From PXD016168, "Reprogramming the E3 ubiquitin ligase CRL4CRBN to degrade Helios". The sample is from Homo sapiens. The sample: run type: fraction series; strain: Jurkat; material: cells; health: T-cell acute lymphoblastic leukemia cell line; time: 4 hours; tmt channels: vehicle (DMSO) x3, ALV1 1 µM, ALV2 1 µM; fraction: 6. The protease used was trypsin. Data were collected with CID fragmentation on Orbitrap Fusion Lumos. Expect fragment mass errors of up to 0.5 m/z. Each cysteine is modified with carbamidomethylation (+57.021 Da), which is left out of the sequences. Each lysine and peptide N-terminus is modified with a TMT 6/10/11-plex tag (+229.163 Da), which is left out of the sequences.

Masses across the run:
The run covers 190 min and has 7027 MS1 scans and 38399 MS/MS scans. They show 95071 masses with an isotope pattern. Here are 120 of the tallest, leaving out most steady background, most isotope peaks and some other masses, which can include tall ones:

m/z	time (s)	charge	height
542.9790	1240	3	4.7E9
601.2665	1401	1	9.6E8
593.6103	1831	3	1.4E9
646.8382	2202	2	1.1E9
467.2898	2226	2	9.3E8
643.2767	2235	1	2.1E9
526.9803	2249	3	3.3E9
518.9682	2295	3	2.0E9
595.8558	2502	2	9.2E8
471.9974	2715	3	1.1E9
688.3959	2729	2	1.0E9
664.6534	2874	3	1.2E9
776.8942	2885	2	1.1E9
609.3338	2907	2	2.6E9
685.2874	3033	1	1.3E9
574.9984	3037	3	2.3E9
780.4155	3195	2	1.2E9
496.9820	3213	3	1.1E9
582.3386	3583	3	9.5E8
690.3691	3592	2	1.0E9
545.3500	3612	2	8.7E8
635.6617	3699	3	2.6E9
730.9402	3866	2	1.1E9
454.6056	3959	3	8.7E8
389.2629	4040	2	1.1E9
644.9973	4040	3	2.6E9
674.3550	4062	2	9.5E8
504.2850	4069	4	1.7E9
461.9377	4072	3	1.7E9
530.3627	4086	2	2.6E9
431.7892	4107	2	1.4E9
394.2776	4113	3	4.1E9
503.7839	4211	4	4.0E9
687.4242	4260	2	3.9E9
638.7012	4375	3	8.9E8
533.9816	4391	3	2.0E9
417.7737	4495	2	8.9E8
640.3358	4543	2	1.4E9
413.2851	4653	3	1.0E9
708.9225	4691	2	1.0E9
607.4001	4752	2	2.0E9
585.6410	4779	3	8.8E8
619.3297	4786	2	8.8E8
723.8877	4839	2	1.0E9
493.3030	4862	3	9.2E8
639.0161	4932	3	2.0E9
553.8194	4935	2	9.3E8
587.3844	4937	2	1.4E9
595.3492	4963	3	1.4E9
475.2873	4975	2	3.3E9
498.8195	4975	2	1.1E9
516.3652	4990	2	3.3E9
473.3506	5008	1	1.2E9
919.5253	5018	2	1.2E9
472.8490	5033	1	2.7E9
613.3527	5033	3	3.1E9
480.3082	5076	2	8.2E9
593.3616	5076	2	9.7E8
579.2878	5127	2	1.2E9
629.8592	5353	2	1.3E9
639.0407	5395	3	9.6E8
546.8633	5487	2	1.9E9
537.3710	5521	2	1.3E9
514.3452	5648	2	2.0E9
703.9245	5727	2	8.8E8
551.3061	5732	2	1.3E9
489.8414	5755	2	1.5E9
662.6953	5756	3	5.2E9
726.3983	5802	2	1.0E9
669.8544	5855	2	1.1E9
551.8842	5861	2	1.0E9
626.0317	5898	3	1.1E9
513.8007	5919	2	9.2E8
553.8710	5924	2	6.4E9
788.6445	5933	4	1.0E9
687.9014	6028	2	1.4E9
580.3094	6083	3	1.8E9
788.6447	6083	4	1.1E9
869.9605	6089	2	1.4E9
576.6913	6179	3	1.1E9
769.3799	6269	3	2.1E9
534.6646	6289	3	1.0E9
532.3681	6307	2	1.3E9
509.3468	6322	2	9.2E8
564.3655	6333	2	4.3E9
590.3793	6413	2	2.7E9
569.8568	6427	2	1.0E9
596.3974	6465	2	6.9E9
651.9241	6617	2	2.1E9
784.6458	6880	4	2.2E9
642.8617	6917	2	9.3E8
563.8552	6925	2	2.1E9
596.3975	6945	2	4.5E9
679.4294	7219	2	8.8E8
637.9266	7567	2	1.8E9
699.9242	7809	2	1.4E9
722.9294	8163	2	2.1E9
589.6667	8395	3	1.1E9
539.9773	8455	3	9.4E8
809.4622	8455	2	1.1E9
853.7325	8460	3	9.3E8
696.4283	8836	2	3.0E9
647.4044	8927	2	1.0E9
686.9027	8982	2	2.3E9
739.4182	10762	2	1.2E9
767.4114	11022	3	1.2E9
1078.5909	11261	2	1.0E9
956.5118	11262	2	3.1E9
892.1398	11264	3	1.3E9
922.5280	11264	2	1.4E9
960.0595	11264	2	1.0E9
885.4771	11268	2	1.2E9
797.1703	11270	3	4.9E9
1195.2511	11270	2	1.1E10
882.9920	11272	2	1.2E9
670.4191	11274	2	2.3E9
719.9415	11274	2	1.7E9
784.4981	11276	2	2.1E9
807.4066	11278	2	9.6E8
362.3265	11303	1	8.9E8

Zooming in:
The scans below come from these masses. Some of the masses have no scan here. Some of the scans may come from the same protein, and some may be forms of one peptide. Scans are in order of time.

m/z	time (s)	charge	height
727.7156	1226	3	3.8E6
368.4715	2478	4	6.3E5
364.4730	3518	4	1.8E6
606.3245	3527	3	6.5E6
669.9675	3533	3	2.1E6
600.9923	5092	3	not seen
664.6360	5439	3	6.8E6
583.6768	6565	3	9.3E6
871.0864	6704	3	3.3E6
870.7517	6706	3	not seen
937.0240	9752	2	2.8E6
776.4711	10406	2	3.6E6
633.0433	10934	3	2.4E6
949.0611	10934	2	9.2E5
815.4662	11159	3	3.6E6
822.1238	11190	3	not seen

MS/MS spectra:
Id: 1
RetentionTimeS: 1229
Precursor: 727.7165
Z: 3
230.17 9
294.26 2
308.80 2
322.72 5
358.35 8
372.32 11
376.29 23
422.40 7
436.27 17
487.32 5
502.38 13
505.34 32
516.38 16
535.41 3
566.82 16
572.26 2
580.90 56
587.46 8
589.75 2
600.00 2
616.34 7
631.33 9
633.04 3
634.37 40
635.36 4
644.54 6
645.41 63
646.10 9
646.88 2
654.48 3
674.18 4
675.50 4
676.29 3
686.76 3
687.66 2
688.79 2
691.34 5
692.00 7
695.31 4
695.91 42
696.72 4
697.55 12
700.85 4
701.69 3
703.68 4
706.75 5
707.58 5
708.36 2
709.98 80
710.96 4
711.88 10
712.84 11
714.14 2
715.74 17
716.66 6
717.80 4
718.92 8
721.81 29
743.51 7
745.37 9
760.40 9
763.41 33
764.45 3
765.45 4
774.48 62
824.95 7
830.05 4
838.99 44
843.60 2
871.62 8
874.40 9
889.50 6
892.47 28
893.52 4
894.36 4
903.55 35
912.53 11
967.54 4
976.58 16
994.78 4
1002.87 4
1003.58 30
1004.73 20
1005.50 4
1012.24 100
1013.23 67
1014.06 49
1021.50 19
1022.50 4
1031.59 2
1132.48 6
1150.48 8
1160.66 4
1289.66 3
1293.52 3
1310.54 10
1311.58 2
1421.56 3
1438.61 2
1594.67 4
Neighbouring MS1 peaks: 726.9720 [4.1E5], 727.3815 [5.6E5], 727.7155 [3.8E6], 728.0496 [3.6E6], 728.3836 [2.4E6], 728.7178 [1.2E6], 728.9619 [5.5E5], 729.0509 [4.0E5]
Peak labels:
ion	m/z
b1(2+)	294.26
b2(2+)	322.72
y1-H2O	358.35
b3(2+)	372.32
y1	376.29
b4(2+)	436.27
y2-H2O	487.32
y6-H2O(2+)	502.38
y2	505.34
b5(2+)	516.38
y7-H2O(2+)	566.82
b6(2+)	580.90
b1	587.46
y3	634.37
y3 M+1	635.36
b2	644.54
b7(2+)	645.41
b8(2+)	709.98
precursor-H2O(3+)	721.81
b3	743.51
y4-H2O	745.37
y10-H2O(2+)	760.40
y4	763.41
y4 M+1	764.45
b9-H2O(2+)	765.45
b9(2+)	774.48
b10(2+)	838.99
a4	843.60
b4	871.62
y5-H2O	874.40
y5	892.47
y5 M+1	893.52
b11(2+)	903.55
a5 or y6-H2O	1003.58
y6	1021.50
y6 M+1	1022.50
b5	1031.59
y7-H2O	1132.48
y7	1150.48
b6	1160.66
b7	1289.66
y8-NH3	1293.52
y8	1310.54
y8 M+1	1311.58
y9-NH3	1421.56
y9	1438.61
y11	1594.67
Match: KGVQCEEEEEEK
How sure: 0.99
From: Gephyrin (GPHN, Q9NQX3)

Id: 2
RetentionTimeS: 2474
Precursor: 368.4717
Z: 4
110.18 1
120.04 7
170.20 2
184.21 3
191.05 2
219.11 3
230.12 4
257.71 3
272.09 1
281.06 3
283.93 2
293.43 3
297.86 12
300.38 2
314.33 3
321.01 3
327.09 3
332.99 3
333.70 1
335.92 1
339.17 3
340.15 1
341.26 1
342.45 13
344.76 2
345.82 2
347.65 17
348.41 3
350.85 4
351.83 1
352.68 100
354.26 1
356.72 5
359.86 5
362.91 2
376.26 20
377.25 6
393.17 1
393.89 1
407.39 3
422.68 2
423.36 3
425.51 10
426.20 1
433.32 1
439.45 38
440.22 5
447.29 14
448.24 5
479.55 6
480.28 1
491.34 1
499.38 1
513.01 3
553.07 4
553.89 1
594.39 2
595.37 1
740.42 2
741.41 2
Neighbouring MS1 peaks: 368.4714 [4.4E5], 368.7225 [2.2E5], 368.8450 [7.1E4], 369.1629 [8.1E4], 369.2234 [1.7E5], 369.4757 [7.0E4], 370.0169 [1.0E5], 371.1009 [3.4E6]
Peak labels:
ion	m/z
F immonium	120.04
y3(2+)	297.86
a1	339.17
b6(3+)	342.45
y1	376.26
y1 M+1	377.25
y5(2+)	422.68
b5(2+)	439.45
y2	447.29
y2 M+1	448.24
y6(2+)	479.55
b6(2+)	513.01
y7(2+)	553.07
b4	740.42
Match: HM(ox)ILHFAK
How sure: 0.99
From: 6-phosphofructo-2-kinase/fructose-2,6-bisphosphatase 3 (PFKFB3, Q16875)

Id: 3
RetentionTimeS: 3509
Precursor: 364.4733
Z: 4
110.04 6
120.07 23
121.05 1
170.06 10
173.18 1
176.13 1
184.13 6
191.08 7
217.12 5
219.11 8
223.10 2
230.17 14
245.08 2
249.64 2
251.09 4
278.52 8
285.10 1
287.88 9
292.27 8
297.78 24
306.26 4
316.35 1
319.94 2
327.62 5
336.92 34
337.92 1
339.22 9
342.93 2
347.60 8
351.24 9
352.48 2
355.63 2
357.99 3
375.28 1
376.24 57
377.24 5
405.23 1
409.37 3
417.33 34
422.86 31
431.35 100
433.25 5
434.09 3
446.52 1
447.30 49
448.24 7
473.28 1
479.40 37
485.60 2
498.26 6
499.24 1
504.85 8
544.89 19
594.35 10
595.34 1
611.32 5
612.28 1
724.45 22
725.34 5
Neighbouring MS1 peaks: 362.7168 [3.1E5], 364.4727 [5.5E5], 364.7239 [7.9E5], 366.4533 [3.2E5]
Compared with scan 2, this peptide measures about 15.99 Da lighter. Recurring here: that scan's y1, y2, y3(2+), y5(2+) and y6(2+). Moved by the same mass, divided by the ion's charge: that scan's b4 to 724.45, b5(2+) to 431.35, b6(2+) to 504.85, b6(3+) to 336.92, y7(2+) to 544.89.
Peak labels:
ion	m/z
H immonium	110.04
F immonium	120.07
b1(2+)	184.13
b2(2+)	249.64
b5(3+)	287.88
y3(2+)	297.78
b3(2+)	306.26
b6(3+)	336.92
a1	339.22
y1	376.24
y1 M+1	377.24
y5(2+)	422.86
b5(2+)	431.35
y2	447.30
y2 M+1	448.24
y6(2+)	479.40
b2	498.26
b2 M+1	499.24
b6(2+)	504.85
y7(2+)	544.89
y3	594.35
y3 M+1	595.34
b3	611.32
b3 M+1	612.28
b4	724.45
b4 M+1	725.34
Match: HMILHFAK
How sure: 0.99
From: 6-phosphofructo-2-kinase/fructose-2,6-bisphosphatase 3 (PFKFB3, Q16875)

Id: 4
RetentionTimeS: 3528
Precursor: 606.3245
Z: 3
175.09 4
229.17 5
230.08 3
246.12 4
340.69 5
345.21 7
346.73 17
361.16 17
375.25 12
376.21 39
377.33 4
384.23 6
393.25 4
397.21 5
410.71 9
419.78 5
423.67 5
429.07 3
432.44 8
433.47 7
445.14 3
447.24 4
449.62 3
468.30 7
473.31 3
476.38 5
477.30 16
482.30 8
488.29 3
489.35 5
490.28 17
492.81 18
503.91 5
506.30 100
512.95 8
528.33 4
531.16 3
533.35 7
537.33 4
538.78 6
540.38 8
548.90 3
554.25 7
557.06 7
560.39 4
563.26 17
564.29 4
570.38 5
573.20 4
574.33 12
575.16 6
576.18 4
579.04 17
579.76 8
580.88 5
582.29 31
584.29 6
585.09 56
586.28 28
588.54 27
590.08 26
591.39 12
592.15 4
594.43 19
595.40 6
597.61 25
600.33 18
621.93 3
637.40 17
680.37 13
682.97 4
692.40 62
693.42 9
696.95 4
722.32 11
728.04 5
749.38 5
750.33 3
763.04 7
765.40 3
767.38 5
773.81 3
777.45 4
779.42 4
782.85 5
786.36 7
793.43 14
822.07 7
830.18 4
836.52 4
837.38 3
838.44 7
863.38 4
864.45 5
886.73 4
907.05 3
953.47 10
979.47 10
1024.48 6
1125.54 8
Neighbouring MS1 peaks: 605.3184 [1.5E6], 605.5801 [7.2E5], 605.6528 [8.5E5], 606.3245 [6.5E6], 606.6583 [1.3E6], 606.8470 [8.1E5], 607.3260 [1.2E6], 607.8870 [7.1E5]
Peak labels:
ion	m/z
y1	175.09
y2	246.12
y3	345.21
y6(2+)	346.73
b2	476.38
b7(2+)	477.30
y4	482.30
y9(2+)	490.28
b8(2+)	512.95
b3	533.35
b9(2+)	563.26
precursor-H2O(3+)	600.33
b4	680.37
y6	692.40
y6 M+1	693.42
b5-H2O	749.38
b5-H2O M+1	750.33
b5	767.38
y7	793.43
b6	838.44
y8	864.45
b7	953.47
y9	979.47
b8	1024.48
b9	1125.54
Match: FVGM(ox)SADATPLHVAR
How sure: 0.99
From: Coiled-coil domain-containing protein R3HCC1L (R3HCC1L, Q7Z5L2)

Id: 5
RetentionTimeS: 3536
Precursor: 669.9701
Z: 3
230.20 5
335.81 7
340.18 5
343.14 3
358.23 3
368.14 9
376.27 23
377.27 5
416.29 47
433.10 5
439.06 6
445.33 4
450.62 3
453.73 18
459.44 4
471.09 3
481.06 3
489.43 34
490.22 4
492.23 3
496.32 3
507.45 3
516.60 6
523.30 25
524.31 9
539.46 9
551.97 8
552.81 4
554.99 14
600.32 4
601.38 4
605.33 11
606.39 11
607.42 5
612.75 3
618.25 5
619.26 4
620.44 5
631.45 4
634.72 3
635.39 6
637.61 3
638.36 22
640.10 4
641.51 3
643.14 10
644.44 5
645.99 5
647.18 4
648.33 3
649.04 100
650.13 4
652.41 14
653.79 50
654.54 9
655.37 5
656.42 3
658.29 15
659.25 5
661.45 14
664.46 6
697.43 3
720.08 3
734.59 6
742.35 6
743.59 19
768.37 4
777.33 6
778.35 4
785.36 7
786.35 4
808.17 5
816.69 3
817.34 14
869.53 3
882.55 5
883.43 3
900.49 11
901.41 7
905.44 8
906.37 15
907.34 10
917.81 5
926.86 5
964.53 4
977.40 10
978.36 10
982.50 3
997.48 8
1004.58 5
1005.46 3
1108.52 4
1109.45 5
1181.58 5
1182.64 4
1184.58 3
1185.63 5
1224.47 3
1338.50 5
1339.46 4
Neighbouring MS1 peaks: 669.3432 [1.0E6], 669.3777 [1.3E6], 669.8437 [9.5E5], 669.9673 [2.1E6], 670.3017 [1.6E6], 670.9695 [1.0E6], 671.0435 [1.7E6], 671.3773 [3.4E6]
Peak labels:
ion	m/z
y1-H2O	358.23
y1	376.27
y1 M+1	377.27
b6(2+)	453.73
b7(2+)	489.43
y2	523.30
y2 M+1	524.31
y7(2+)	551.97
b8(2+)	554.99
b11(2+) or y11-H2O(2+)	743.59
y4-NH3	768.37
b5	777.33
b5 M+1	778.35
y4	785.36
y4 M+1	786.35
y5	900.49
y5 M+1	901.41
b6	906.37
b6 M+1	907.34
b7	977.40
b8	1108.52
b10	1338.50
b10 M+1	1339.46
Match: DCNSAEAMDDFM(ox)K
How sure: 0.99
From: 6-phosphofructo-2-kinase/fructose-2,6-bisphosphatase 3 (PFKFB3, Q16875)

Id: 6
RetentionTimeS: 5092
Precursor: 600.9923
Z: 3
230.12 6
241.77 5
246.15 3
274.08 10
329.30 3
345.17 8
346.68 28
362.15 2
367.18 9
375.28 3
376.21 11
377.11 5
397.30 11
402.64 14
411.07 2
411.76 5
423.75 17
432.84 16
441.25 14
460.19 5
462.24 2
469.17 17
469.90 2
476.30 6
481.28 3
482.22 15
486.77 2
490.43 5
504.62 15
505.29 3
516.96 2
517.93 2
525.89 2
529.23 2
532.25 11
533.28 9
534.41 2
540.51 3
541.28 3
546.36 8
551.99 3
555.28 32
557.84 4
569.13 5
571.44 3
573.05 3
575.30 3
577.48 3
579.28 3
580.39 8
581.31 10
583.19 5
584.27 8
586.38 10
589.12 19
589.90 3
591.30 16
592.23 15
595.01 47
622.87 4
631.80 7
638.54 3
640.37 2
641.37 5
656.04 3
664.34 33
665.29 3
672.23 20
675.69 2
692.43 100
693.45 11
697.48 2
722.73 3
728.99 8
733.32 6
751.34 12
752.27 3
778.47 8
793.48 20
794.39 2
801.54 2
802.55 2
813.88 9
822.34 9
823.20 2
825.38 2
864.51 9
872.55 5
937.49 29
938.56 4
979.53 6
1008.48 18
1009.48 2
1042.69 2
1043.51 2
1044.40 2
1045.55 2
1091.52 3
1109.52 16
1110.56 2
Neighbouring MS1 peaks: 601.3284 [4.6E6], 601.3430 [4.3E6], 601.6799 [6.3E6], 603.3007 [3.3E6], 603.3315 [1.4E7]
Compared with scan 4, the neutral mass is about 16.00 Da lighter. Recurring here: scan 4's y2, y3, y4, y6, y6(2+), y7, y8 and y9. Shifted by that mass, divided by the ion's charge: scan 4's b4 to 664.34, b5 to 751.34, b6 to 822.34, b7 to 937.49, b7(2+) to 469.17.
Peak labels:
ion	m/z
y2	246.15
y3	345.17
y6(2+)	346.68
b5(2+)	376.21
y7(2+)	397.30
y8-H2O(2+) or y12(3+)	423.75
y8(2+)	432.84
b7(2+)	469.17
b2	476.30
y4	482.22
b8(2+)	504.62
y10(2+)	525.89
b9-H2O(2+)	546.36
b9(2+)	555.28
b4	664.34
b4 M+1	665.29
y6	692.43
y6 M+1	693.45
b12(2+)	728.99
b5-H2O	733.32
b5	751.34
b5 M+1	752.27
b13(2+)	778.47
y7	793.48
b14(2+)	813.88
b6	822.34
b6 M+1	823.20
y8	864.51
b7	937.49
b7 M+1	938.56
y9	979.53
b8	1008.48
b8 M+1	1009.48
b9-H2O	1091.52
b9	1109.52
b9 M+1	1110.56
Match: FVGMSADATPLHVAR
How sure: 0.99
From: Coiled-coil domain-containing protein R3HCC1L (R3HCC1L, Q7Z5L2)

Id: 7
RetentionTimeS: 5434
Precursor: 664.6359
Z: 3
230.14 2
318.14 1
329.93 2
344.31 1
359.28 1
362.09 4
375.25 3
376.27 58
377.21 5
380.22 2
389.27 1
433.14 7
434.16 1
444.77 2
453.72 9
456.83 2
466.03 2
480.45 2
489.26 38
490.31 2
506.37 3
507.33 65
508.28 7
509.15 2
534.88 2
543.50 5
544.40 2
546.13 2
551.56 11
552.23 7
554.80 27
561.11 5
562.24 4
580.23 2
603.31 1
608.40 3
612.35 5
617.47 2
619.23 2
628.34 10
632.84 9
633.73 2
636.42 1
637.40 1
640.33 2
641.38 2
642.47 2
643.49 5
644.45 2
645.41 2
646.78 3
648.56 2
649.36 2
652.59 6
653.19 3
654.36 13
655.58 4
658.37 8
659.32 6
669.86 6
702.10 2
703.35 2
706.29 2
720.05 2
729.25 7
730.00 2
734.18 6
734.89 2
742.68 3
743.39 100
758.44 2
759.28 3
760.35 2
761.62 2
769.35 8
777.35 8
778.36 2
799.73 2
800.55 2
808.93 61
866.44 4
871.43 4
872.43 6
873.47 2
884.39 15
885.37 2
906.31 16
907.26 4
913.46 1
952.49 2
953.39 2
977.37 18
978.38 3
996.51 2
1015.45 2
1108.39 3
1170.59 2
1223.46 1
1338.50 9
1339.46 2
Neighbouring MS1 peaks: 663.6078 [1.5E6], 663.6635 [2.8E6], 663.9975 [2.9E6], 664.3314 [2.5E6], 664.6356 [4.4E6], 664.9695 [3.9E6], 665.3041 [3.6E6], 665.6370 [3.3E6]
Relative to scan 5, this peptide measures about 16.00 Da lighter. The peaks in common include that scan's b5, b6, b6(2+), b7, b8, b8(2+), b10 and y1. Moved by the same mass: scan 5's y2 to 507.33, y4 to 769.35, y5 to 884.39.
Peak labels:
ion	m/z
y1	376.27
y1 M+1	377.21
b6(2+)	453.72
b7(2+) or y2-H2O	489.26
y2	507.33
b8(2+)	554.80
y8(2+)	608.40
b9(2+)	612.35
b3	619.23
y3	654.36
b10(2+)	669.86
b4	706.29
b11(2+)	743.39
b5-H2O	759.28
y4	769.35
b5	777.35
b5 M+1	778.36
b12(2+)	808.93
y5-H2O	866.44
y5	884.39
y5 M+1	885.37
b6	906.31
b6 M+1	907.26
b7	977.37
b7 M+1	978.38
y6	1015.45
b8	1108.39
b9	1223.46
b10	1338.50
b10 M+1	1339.46
Match: DCNSAEAMDDFMK
How sure: 0.99
From: 6-phosphofructo-2-kinase/fructose-2,6-bisphosphatase 3 (PFKFB3, Q16875)

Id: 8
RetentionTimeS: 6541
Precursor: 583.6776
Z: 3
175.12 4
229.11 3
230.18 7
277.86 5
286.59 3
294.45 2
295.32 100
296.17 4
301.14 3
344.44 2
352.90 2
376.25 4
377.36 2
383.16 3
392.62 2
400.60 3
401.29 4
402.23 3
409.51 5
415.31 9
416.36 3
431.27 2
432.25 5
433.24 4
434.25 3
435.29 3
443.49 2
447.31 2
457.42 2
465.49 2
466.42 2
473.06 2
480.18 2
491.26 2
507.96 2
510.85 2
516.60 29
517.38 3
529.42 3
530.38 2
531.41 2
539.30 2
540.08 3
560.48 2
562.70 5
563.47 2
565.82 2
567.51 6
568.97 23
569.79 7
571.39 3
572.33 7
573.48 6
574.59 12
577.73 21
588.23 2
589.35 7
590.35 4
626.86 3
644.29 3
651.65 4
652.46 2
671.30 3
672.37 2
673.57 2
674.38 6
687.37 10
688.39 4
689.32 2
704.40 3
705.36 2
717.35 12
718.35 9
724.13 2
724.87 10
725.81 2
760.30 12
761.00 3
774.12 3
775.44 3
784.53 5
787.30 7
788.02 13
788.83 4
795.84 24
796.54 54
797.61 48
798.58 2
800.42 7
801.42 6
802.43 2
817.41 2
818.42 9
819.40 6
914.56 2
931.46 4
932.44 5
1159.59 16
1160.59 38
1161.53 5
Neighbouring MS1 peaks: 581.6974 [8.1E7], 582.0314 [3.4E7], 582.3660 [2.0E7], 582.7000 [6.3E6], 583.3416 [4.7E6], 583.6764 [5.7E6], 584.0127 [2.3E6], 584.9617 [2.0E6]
Peak labels:
ion	m/z
y1	175.12
y3(2+)	295.32
b1	301.14
y7(2+)	516.60
precursor-H2O(3+)	577.73
y3	589.35
y3 M+1	590.35
y4-NH3	687.37
y4-NH3 M+1	688.39
y4	704.40
y4 M+1	705.36
b4	717.35
y10(2+)	724.87
b5	818.42
b6	931.46
b8	1159.59
y8	1160.59
y8 M+1	1161.53
Match: ATWETILDGKR selected as M+1
How sure: 0.99
From: Polycomb protein SUZ12 (SUZ12, Q15022)

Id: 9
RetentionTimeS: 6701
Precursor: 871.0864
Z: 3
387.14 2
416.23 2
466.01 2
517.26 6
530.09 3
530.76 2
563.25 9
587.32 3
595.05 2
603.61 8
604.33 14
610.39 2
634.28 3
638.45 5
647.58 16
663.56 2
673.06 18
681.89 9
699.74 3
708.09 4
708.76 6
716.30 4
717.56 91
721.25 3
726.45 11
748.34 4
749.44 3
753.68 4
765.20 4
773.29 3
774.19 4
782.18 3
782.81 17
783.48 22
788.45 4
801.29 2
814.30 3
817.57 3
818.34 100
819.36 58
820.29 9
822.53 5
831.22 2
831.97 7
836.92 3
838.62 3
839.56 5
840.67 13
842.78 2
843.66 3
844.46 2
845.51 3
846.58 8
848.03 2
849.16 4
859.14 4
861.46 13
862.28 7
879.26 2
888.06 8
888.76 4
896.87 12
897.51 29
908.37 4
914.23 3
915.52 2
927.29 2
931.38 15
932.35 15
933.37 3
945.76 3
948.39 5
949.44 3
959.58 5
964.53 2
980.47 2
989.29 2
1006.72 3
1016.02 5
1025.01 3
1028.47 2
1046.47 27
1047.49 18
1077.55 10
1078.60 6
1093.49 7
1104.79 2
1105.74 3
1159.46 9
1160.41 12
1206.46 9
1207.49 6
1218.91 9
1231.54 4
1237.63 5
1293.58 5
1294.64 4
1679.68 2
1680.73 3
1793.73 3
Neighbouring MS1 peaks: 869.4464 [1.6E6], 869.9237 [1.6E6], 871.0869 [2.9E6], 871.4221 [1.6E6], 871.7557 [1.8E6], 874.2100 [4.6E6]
Peak labels:
ion	m/z
b2	416.23
b3	517.26
y4	563.25
b4	604.33
y5	634.28
b11(2+)	647.58
b12-H2O(2+)	681.89
b13-H2O(2+)	717.56
y6	721.25
b13(2+)	726.45
b6	748.34
b14(2+)	782.81
y7-NH3	801.29
y7	818.34
y7 M+1	819.36
b15(2+)	840.67
b7	861.46
b7 M+1	862.28
b16(2+)	896.87
y8	931.38
y17(2+)	932.35
b8	948.39
b8 M+1	949.44
y9-H2O	1028.47
y9	1046.47
b9	1077.55
b9 M+1	1078.60
y10	1159.46
b10	1206.46
b10 M+1	1207.49
b22(2+)	1218.91
b11	1293.58
b11 M+1	1294.64
b15	1679.68
Match: DATSGSLSEESSALDLPSACDIR selected as M+1
How sure: 0.99
From: Shieldin complex subunit 1 (SHLD1, Q8IYI0)

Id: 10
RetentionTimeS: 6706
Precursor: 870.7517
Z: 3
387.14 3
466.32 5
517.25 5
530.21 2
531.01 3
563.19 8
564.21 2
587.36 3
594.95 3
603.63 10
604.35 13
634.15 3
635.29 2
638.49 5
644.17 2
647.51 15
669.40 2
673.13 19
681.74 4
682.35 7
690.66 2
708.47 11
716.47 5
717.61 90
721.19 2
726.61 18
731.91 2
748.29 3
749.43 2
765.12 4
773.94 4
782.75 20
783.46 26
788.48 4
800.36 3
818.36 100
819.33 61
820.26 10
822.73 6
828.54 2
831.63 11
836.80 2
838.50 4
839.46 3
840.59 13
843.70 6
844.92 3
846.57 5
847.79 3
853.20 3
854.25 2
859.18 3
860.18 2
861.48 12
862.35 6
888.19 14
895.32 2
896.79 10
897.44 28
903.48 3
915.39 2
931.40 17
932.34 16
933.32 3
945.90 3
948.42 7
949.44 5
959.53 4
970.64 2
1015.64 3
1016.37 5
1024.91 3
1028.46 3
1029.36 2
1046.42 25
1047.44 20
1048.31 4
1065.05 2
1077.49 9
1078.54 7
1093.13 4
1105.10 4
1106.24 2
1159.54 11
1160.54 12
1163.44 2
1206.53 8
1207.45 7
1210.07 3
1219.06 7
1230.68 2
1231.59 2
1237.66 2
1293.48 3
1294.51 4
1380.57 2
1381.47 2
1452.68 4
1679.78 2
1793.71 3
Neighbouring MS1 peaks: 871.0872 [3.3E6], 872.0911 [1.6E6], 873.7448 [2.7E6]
Peak labels:
ion	m/z
b3	517.25
y4	563.19
y4 M+1	564.21
b4	604.35
b11(2+)	647.51
b12-H2O(2+)	681.74
b13-H2O(2+)	717.61
b13(2+)	726.61
b6	748.29
b6 M+1	749.43
b14-H2O(2+)	773.94
b14(2+)	782.75
y7-H2O	800.36
y7	818.36
y7 M+1	819.33
b15-H2O(2+) or y15(2+)	831.63
b15(2+)	840.59
b7	861.48
b7 M+1	862.35
b16-H2O(2+)	888.19
b16(2+)	896.79
y8	931.40
b8	948.42
b8 M+1	949.44
y9-H2O	1028.46
y9	1046.42
b9	1077.49
b9 M+1	1078.54
y10	1159.54
b10	1206.53
b10 M+1	1207.45
y11	1230.68
b11	1293.48
b12	1380.57
b15	1679.78
Match: DATSGSLSEESSALDLPSACDIR
How sure: 0.99
From: Shieldin complex subunit 1 (SHLD1, Q8IYI0)

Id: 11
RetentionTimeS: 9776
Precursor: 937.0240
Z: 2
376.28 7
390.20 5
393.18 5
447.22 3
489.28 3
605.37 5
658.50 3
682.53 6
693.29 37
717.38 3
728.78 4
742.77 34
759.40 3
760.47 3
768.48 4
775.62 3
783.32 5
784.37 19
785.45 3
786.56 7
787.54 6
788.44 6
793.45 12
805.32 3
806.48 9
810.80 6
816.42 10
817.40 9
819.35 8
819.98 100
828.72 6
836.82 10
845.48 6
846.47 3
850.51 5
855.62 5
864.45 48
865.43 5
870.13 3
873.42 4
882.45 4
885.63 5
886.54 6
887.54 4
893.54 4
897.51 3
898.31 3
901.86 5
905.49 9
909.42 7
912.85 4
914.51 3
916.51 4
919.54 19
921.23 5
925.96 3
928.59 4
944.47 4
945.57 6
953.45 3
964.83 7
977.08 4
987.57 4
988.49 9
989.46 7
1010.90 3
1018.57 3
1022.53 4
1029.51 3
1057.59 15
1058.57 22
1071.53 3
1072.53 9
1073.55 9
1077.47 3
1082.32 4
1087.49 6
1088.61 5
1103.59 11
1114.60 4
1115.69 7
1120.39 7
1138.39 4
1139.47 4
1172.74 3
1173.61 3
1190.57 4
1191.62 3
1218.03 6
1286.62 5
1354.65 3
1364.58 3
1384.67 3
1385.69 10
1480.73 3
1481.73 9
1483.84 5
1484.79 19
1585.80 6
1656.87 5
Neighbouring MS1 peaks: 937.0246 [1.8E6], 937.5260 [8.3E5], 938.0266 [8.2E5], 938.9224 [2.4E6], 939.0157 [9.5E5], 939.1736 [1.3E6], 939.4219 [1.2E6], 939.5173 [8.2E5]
Peak labels:
ion	m/z
y4	390.20
b1	393.18
y5	489.28
b4	717.38
y8	759.40
y9	816.42
b5	845.48
b5 M+1	846.47
a6	916.51
b6	944.47
b7	1057.59
b8	1114.60
b11	1384.67
y15	1480.73
b12	1483.84
Match: YPNLQVIGGNVVTAAQ
How sure: 0.80
Other candidates: something unlisted (prob. 0.20)
From: Inosine-5'-monophosphate dehydrogenase 2 (IMPDH2, P12268), if the peptide is right

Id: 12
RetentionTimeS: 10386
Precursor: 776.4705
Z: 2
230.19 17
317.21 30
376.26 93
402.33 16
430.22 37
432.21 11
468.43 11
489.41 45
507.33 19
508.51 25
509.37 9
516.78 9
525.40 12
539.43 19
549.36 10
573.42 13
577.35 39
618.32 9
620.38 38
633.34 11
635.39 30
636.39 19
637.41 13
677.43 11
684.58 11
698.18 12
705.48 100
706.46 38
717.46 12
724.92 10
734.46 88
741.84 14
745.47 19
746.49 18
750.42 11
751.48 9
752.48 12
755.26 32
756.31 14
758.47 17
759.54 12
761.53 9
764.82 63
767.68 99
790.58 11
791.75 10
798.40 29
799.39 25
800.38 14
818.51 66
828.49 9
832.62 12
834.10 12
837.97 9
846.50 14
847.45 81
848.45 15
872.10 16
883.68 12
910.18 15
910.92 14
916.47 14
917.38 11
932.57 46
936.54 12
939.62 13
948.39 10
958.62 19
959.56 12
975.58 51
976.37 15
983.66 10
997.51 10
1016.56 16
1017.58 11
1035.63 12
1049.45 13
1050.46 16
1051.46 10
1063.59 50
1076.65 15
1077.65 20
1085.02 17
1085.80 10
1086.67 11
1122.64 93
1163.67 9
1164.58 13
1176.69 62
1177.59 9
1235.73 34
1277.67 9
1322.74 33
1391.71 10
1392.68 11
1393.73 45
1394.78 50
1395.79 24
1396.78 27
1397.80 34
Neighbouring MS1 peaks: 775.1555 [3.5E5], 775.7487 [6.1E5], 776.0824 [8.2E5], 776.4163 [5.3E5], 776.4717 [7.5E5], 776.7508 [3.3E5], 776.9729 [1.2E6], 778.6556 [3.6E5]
Peak labels:
ion	m/z
b1	317.21
y1	376.26
a2	402.33
b2	430.22
y2	489.41
a3	549.36
b3	577.35
y8(2+)	618.32
y3	620.38
a4	677.43
b4	705.48
b4 M+1	706.46
y4-NH3	717.46
y4	734.46
precursor-H2O(2+)	767.68
b5	818.51
y5	847.45
y5 M+1	848.45
b6	932.57
y6	975.58
a7	1035.63
b7	1063.59
y7	1122.64
b8	1176.69
b8 M+1	1177.59
y8	1235.73
Match: SIFQINMIK
How sure: 0.99
From: Inosine-5'-monophosphate dehydrogenase 2 (IMPDH2, P12268)

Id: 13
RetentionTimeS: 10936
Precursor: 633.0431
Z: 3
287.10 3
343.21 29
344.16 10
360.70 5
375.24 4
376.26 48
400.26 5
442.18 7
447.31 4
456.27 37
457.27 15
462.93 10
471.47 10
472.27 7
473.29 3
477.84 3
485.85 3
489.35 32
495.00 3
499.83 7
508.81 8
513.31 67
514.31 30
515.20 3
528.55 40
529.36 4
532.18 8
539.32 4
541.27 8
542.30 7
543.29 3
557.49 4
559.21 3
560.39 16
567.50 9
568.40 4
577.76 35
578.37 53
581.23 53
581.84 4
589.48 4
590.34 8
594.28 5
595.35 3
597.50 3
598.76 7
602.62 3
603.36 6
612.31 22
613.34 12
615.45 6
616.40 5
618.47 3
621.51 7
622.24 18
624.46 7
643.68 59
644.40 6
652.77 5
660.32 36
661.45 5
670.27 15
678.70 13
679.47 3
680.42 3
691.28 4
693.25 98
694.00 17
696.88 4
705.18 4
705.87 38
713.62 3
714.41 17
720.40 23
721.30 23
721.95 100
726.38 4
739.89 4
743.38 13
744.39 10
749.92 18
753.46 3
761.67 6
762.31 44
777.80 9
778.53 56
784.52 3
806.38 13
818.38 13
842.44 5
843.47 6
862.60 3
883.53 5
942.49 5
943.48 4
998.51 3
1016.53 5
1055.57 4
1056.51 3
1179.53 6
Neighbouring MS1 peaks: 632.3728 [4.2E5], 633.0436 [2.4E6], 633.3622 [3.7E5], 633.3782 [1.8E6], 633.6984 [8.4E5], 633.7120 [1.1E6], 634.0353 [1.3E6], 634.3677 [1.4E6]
Peak labels:
ion	m/z
y3 or b1	343.21
y4	456.27
y4 M+1	457.27
y5	513.31
y5 M+1	514.31
b8(2+)	528.55
b3-NH3	541.27
b9(2+)	577.76
y6	612.31
b10(2+)	643.68
y13(2+)	670.27
b11(2+)	693.25
a5	714.41
y7-NH3	726.38
y7	743.38
y15(2+) or b13(2+)	777.80
y8	842.44
b6	843.47
b7	942.49
b8	1055.57
b8 M+1	1056.51
Match: LTNSPTVIVMVGLPAR
How sure: 0.99
From: 6-phosphofructo-2-kinase/fructose-2,6-bisphosphatase 3 (PFKFB3, Q16875)

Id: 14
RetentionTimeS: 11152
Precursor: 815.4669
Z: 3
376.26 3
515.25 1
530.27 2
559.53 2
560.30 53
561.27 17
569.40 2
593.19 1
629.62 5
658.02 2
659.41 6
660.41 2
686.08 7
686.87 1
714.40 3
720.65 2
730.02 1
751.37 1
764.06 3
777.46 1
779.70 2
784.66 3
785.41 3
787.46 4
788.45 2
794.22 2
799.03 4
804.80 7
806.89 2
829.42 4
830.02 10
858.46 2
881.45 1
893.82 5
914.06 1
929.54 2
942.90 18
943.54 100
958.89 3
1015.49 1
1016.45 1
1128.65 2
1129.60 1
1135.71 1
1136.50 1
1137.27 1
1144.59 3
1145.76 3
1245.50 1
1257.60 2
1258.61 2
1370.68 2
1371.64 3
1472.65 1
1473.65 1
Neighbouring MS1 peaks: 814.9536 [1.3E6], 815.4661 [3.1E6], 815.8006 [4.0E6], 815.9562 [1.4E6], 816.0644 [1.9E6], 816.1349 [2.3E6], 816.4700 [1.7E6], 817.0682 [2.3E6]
Peak labels:
ion	m/z
y1	376.26
y3	560.30
y3 M+1	561.27
b3	569.40
b9(2+)	629.62
y4	659.41
y4 M+1	660.41
b10(2+)	686.08
y5	787.46
y5 M+1	788.45
b13(2+)	829.42
b15(2+)	942.90
b8	1128.65
b8 M+1	1129.60
b10	1370.68
Match: ILLSQACLEISEAQVPSK
How sure: 0.99
From: Coiled-coil domain-containing protein R3HCC1L (R3HCC1L, Q7Z5L2)

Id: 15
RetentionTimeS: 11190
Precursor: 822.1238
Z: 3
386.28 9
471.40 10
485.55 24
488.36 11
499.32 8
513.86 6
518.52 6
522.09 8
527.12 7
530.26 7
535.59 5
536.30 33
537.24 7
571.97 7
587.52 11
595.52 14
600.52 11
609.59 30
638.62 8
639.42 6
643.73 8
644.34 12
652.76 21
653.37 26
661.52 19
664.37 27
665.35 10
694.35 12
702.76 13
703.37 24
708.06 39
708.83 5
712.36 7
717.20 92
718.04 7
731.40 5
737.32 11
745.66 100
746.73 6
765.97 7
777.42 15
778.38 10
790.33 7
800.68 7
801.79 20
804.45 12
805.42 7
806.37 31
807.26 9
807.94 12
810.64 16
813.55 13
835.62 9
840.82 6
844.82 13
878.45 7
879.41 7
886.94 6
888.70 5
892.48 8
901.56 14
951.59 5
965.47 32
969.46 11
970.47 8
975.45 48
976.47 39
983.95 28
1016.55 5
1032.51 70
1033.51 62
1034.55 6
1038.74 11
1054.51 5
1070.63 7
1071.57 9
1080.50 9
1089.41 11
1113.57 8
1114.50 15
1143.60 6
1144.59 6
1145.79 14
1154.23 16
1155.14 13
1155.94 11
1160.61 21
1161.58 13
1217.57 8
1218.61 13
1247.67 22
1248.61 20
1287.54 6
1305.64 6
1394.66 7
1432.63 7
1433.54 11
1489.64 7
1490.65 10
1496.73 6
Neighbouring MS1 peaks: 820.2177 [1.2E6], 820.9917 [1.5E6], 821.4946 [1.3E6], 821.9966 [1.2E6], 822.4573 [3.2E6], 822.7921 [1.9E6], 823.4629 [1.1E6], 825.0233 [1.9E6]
Peak labels:
ion	m/z
b1	386.28
a2	471.40
b6(2+)	485.55
y8(2+)	488.36
b2	499.32
y4	536.30
y4 M+1	537.24
b8(2+)	609.59
b9(2+)	652.76
y5	664.37
y5 M+1	665.35
b10-H2O(2+)	708.06
b10(2+)	717.20
b11(2+)	745.66
y6	777.42
b13-H2O(2+)	835.62
y7	878.45
b6-H2O	951.59
b15(2+)	965.47
b6	969.46
b6 M+1	970.47
y8	975.45
y17(2+)	983.95
y9	1032.51
b16(2+)	1038.74
b7	1070.63
b17(2+)	1089.41
y10-NH3	1143.60
b18(2+)	1145.79
y10	1160.61
y10 M+1	1161.58
b8	1217.57
y11	1247.67
y11 M+1	1248.61
y12	1394.66
b10	1432.63
b11	1489.64
Match: RLPPFETFSQGPTLQFTLR
How sure: 0.99
From: Polycomb protein SUZ12 (SUZ12, Q15022)

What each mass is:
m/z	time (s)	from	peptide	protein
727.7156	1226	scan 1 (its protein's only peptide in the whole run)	KGVQCEEEEEEK	GPHN (rests on one peptide)
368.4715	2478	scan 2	HM(ox)ILHFAK	PFKFB3
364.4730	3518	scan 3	HMILHFAK	PFKFB3
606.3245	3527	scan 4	FVGM(ox)SADATPLHVAR	R3HCC1L
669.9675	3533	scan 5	DCNSAEAMDDFM(ox)K	PFKFB3
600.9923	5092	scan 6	FVGMSADATPLHVAR	R3HCC1L
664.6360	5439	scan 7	DCNSAEAMDDFMK	PFKFB3
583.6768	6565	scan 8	ATWETILDGKR selected as M+1	SUZ12
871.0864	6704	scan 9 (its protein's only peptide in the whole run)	DATSGSLSEESSALDLPSACDIR selected as M+1	SHLD1 (rests on one peptide)
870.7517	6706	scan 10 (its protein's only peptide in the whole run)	DATSGSLSEESSALDLPSACDIR	SHLD1 (rests on one peptide)
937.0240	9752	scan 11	YPNLQVIGGNVVTAAQ (uncertain)	IMPDH2, if the peptide is right
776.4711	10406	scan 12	SIFQINMIK	IMPDH2
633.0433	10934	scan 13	LTNSPTVIVMVGLPAR	PFKFB3
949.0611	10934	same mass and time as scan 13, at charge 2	LTNSPTVIVMVGLPAR	PFKFB3
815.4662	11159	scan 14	ILLSQACLEISEAQVPSK	R3HCC1L
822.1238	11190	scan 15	RLPPFETFSQGPTLQFTLR	SUZ12

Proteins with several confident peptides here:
- Scans 2, 3, 5, 7 and 13: 3 peptides of 6-phosphofructo-2-kinase/fructose-2,6-bisphosphatase 3 (PFKFB3, Q16875). These scans cover residues 31-46, 135-142 and 177-189 of its 520 residues.
- Scans 4, 6 and 14: 2 peptides of Coiled-coil domain-containing protein R3HCC1L (R3HCC1L, Q7Z5L2). These scans cover residues 161-178 and 415-429 of its 792 residues.
- Scans 8 and 15: 2 peptides of Polycomb protein SUZ12 (SUZ12, Q15022). These scans cover residues 332-360 of its 739 residues.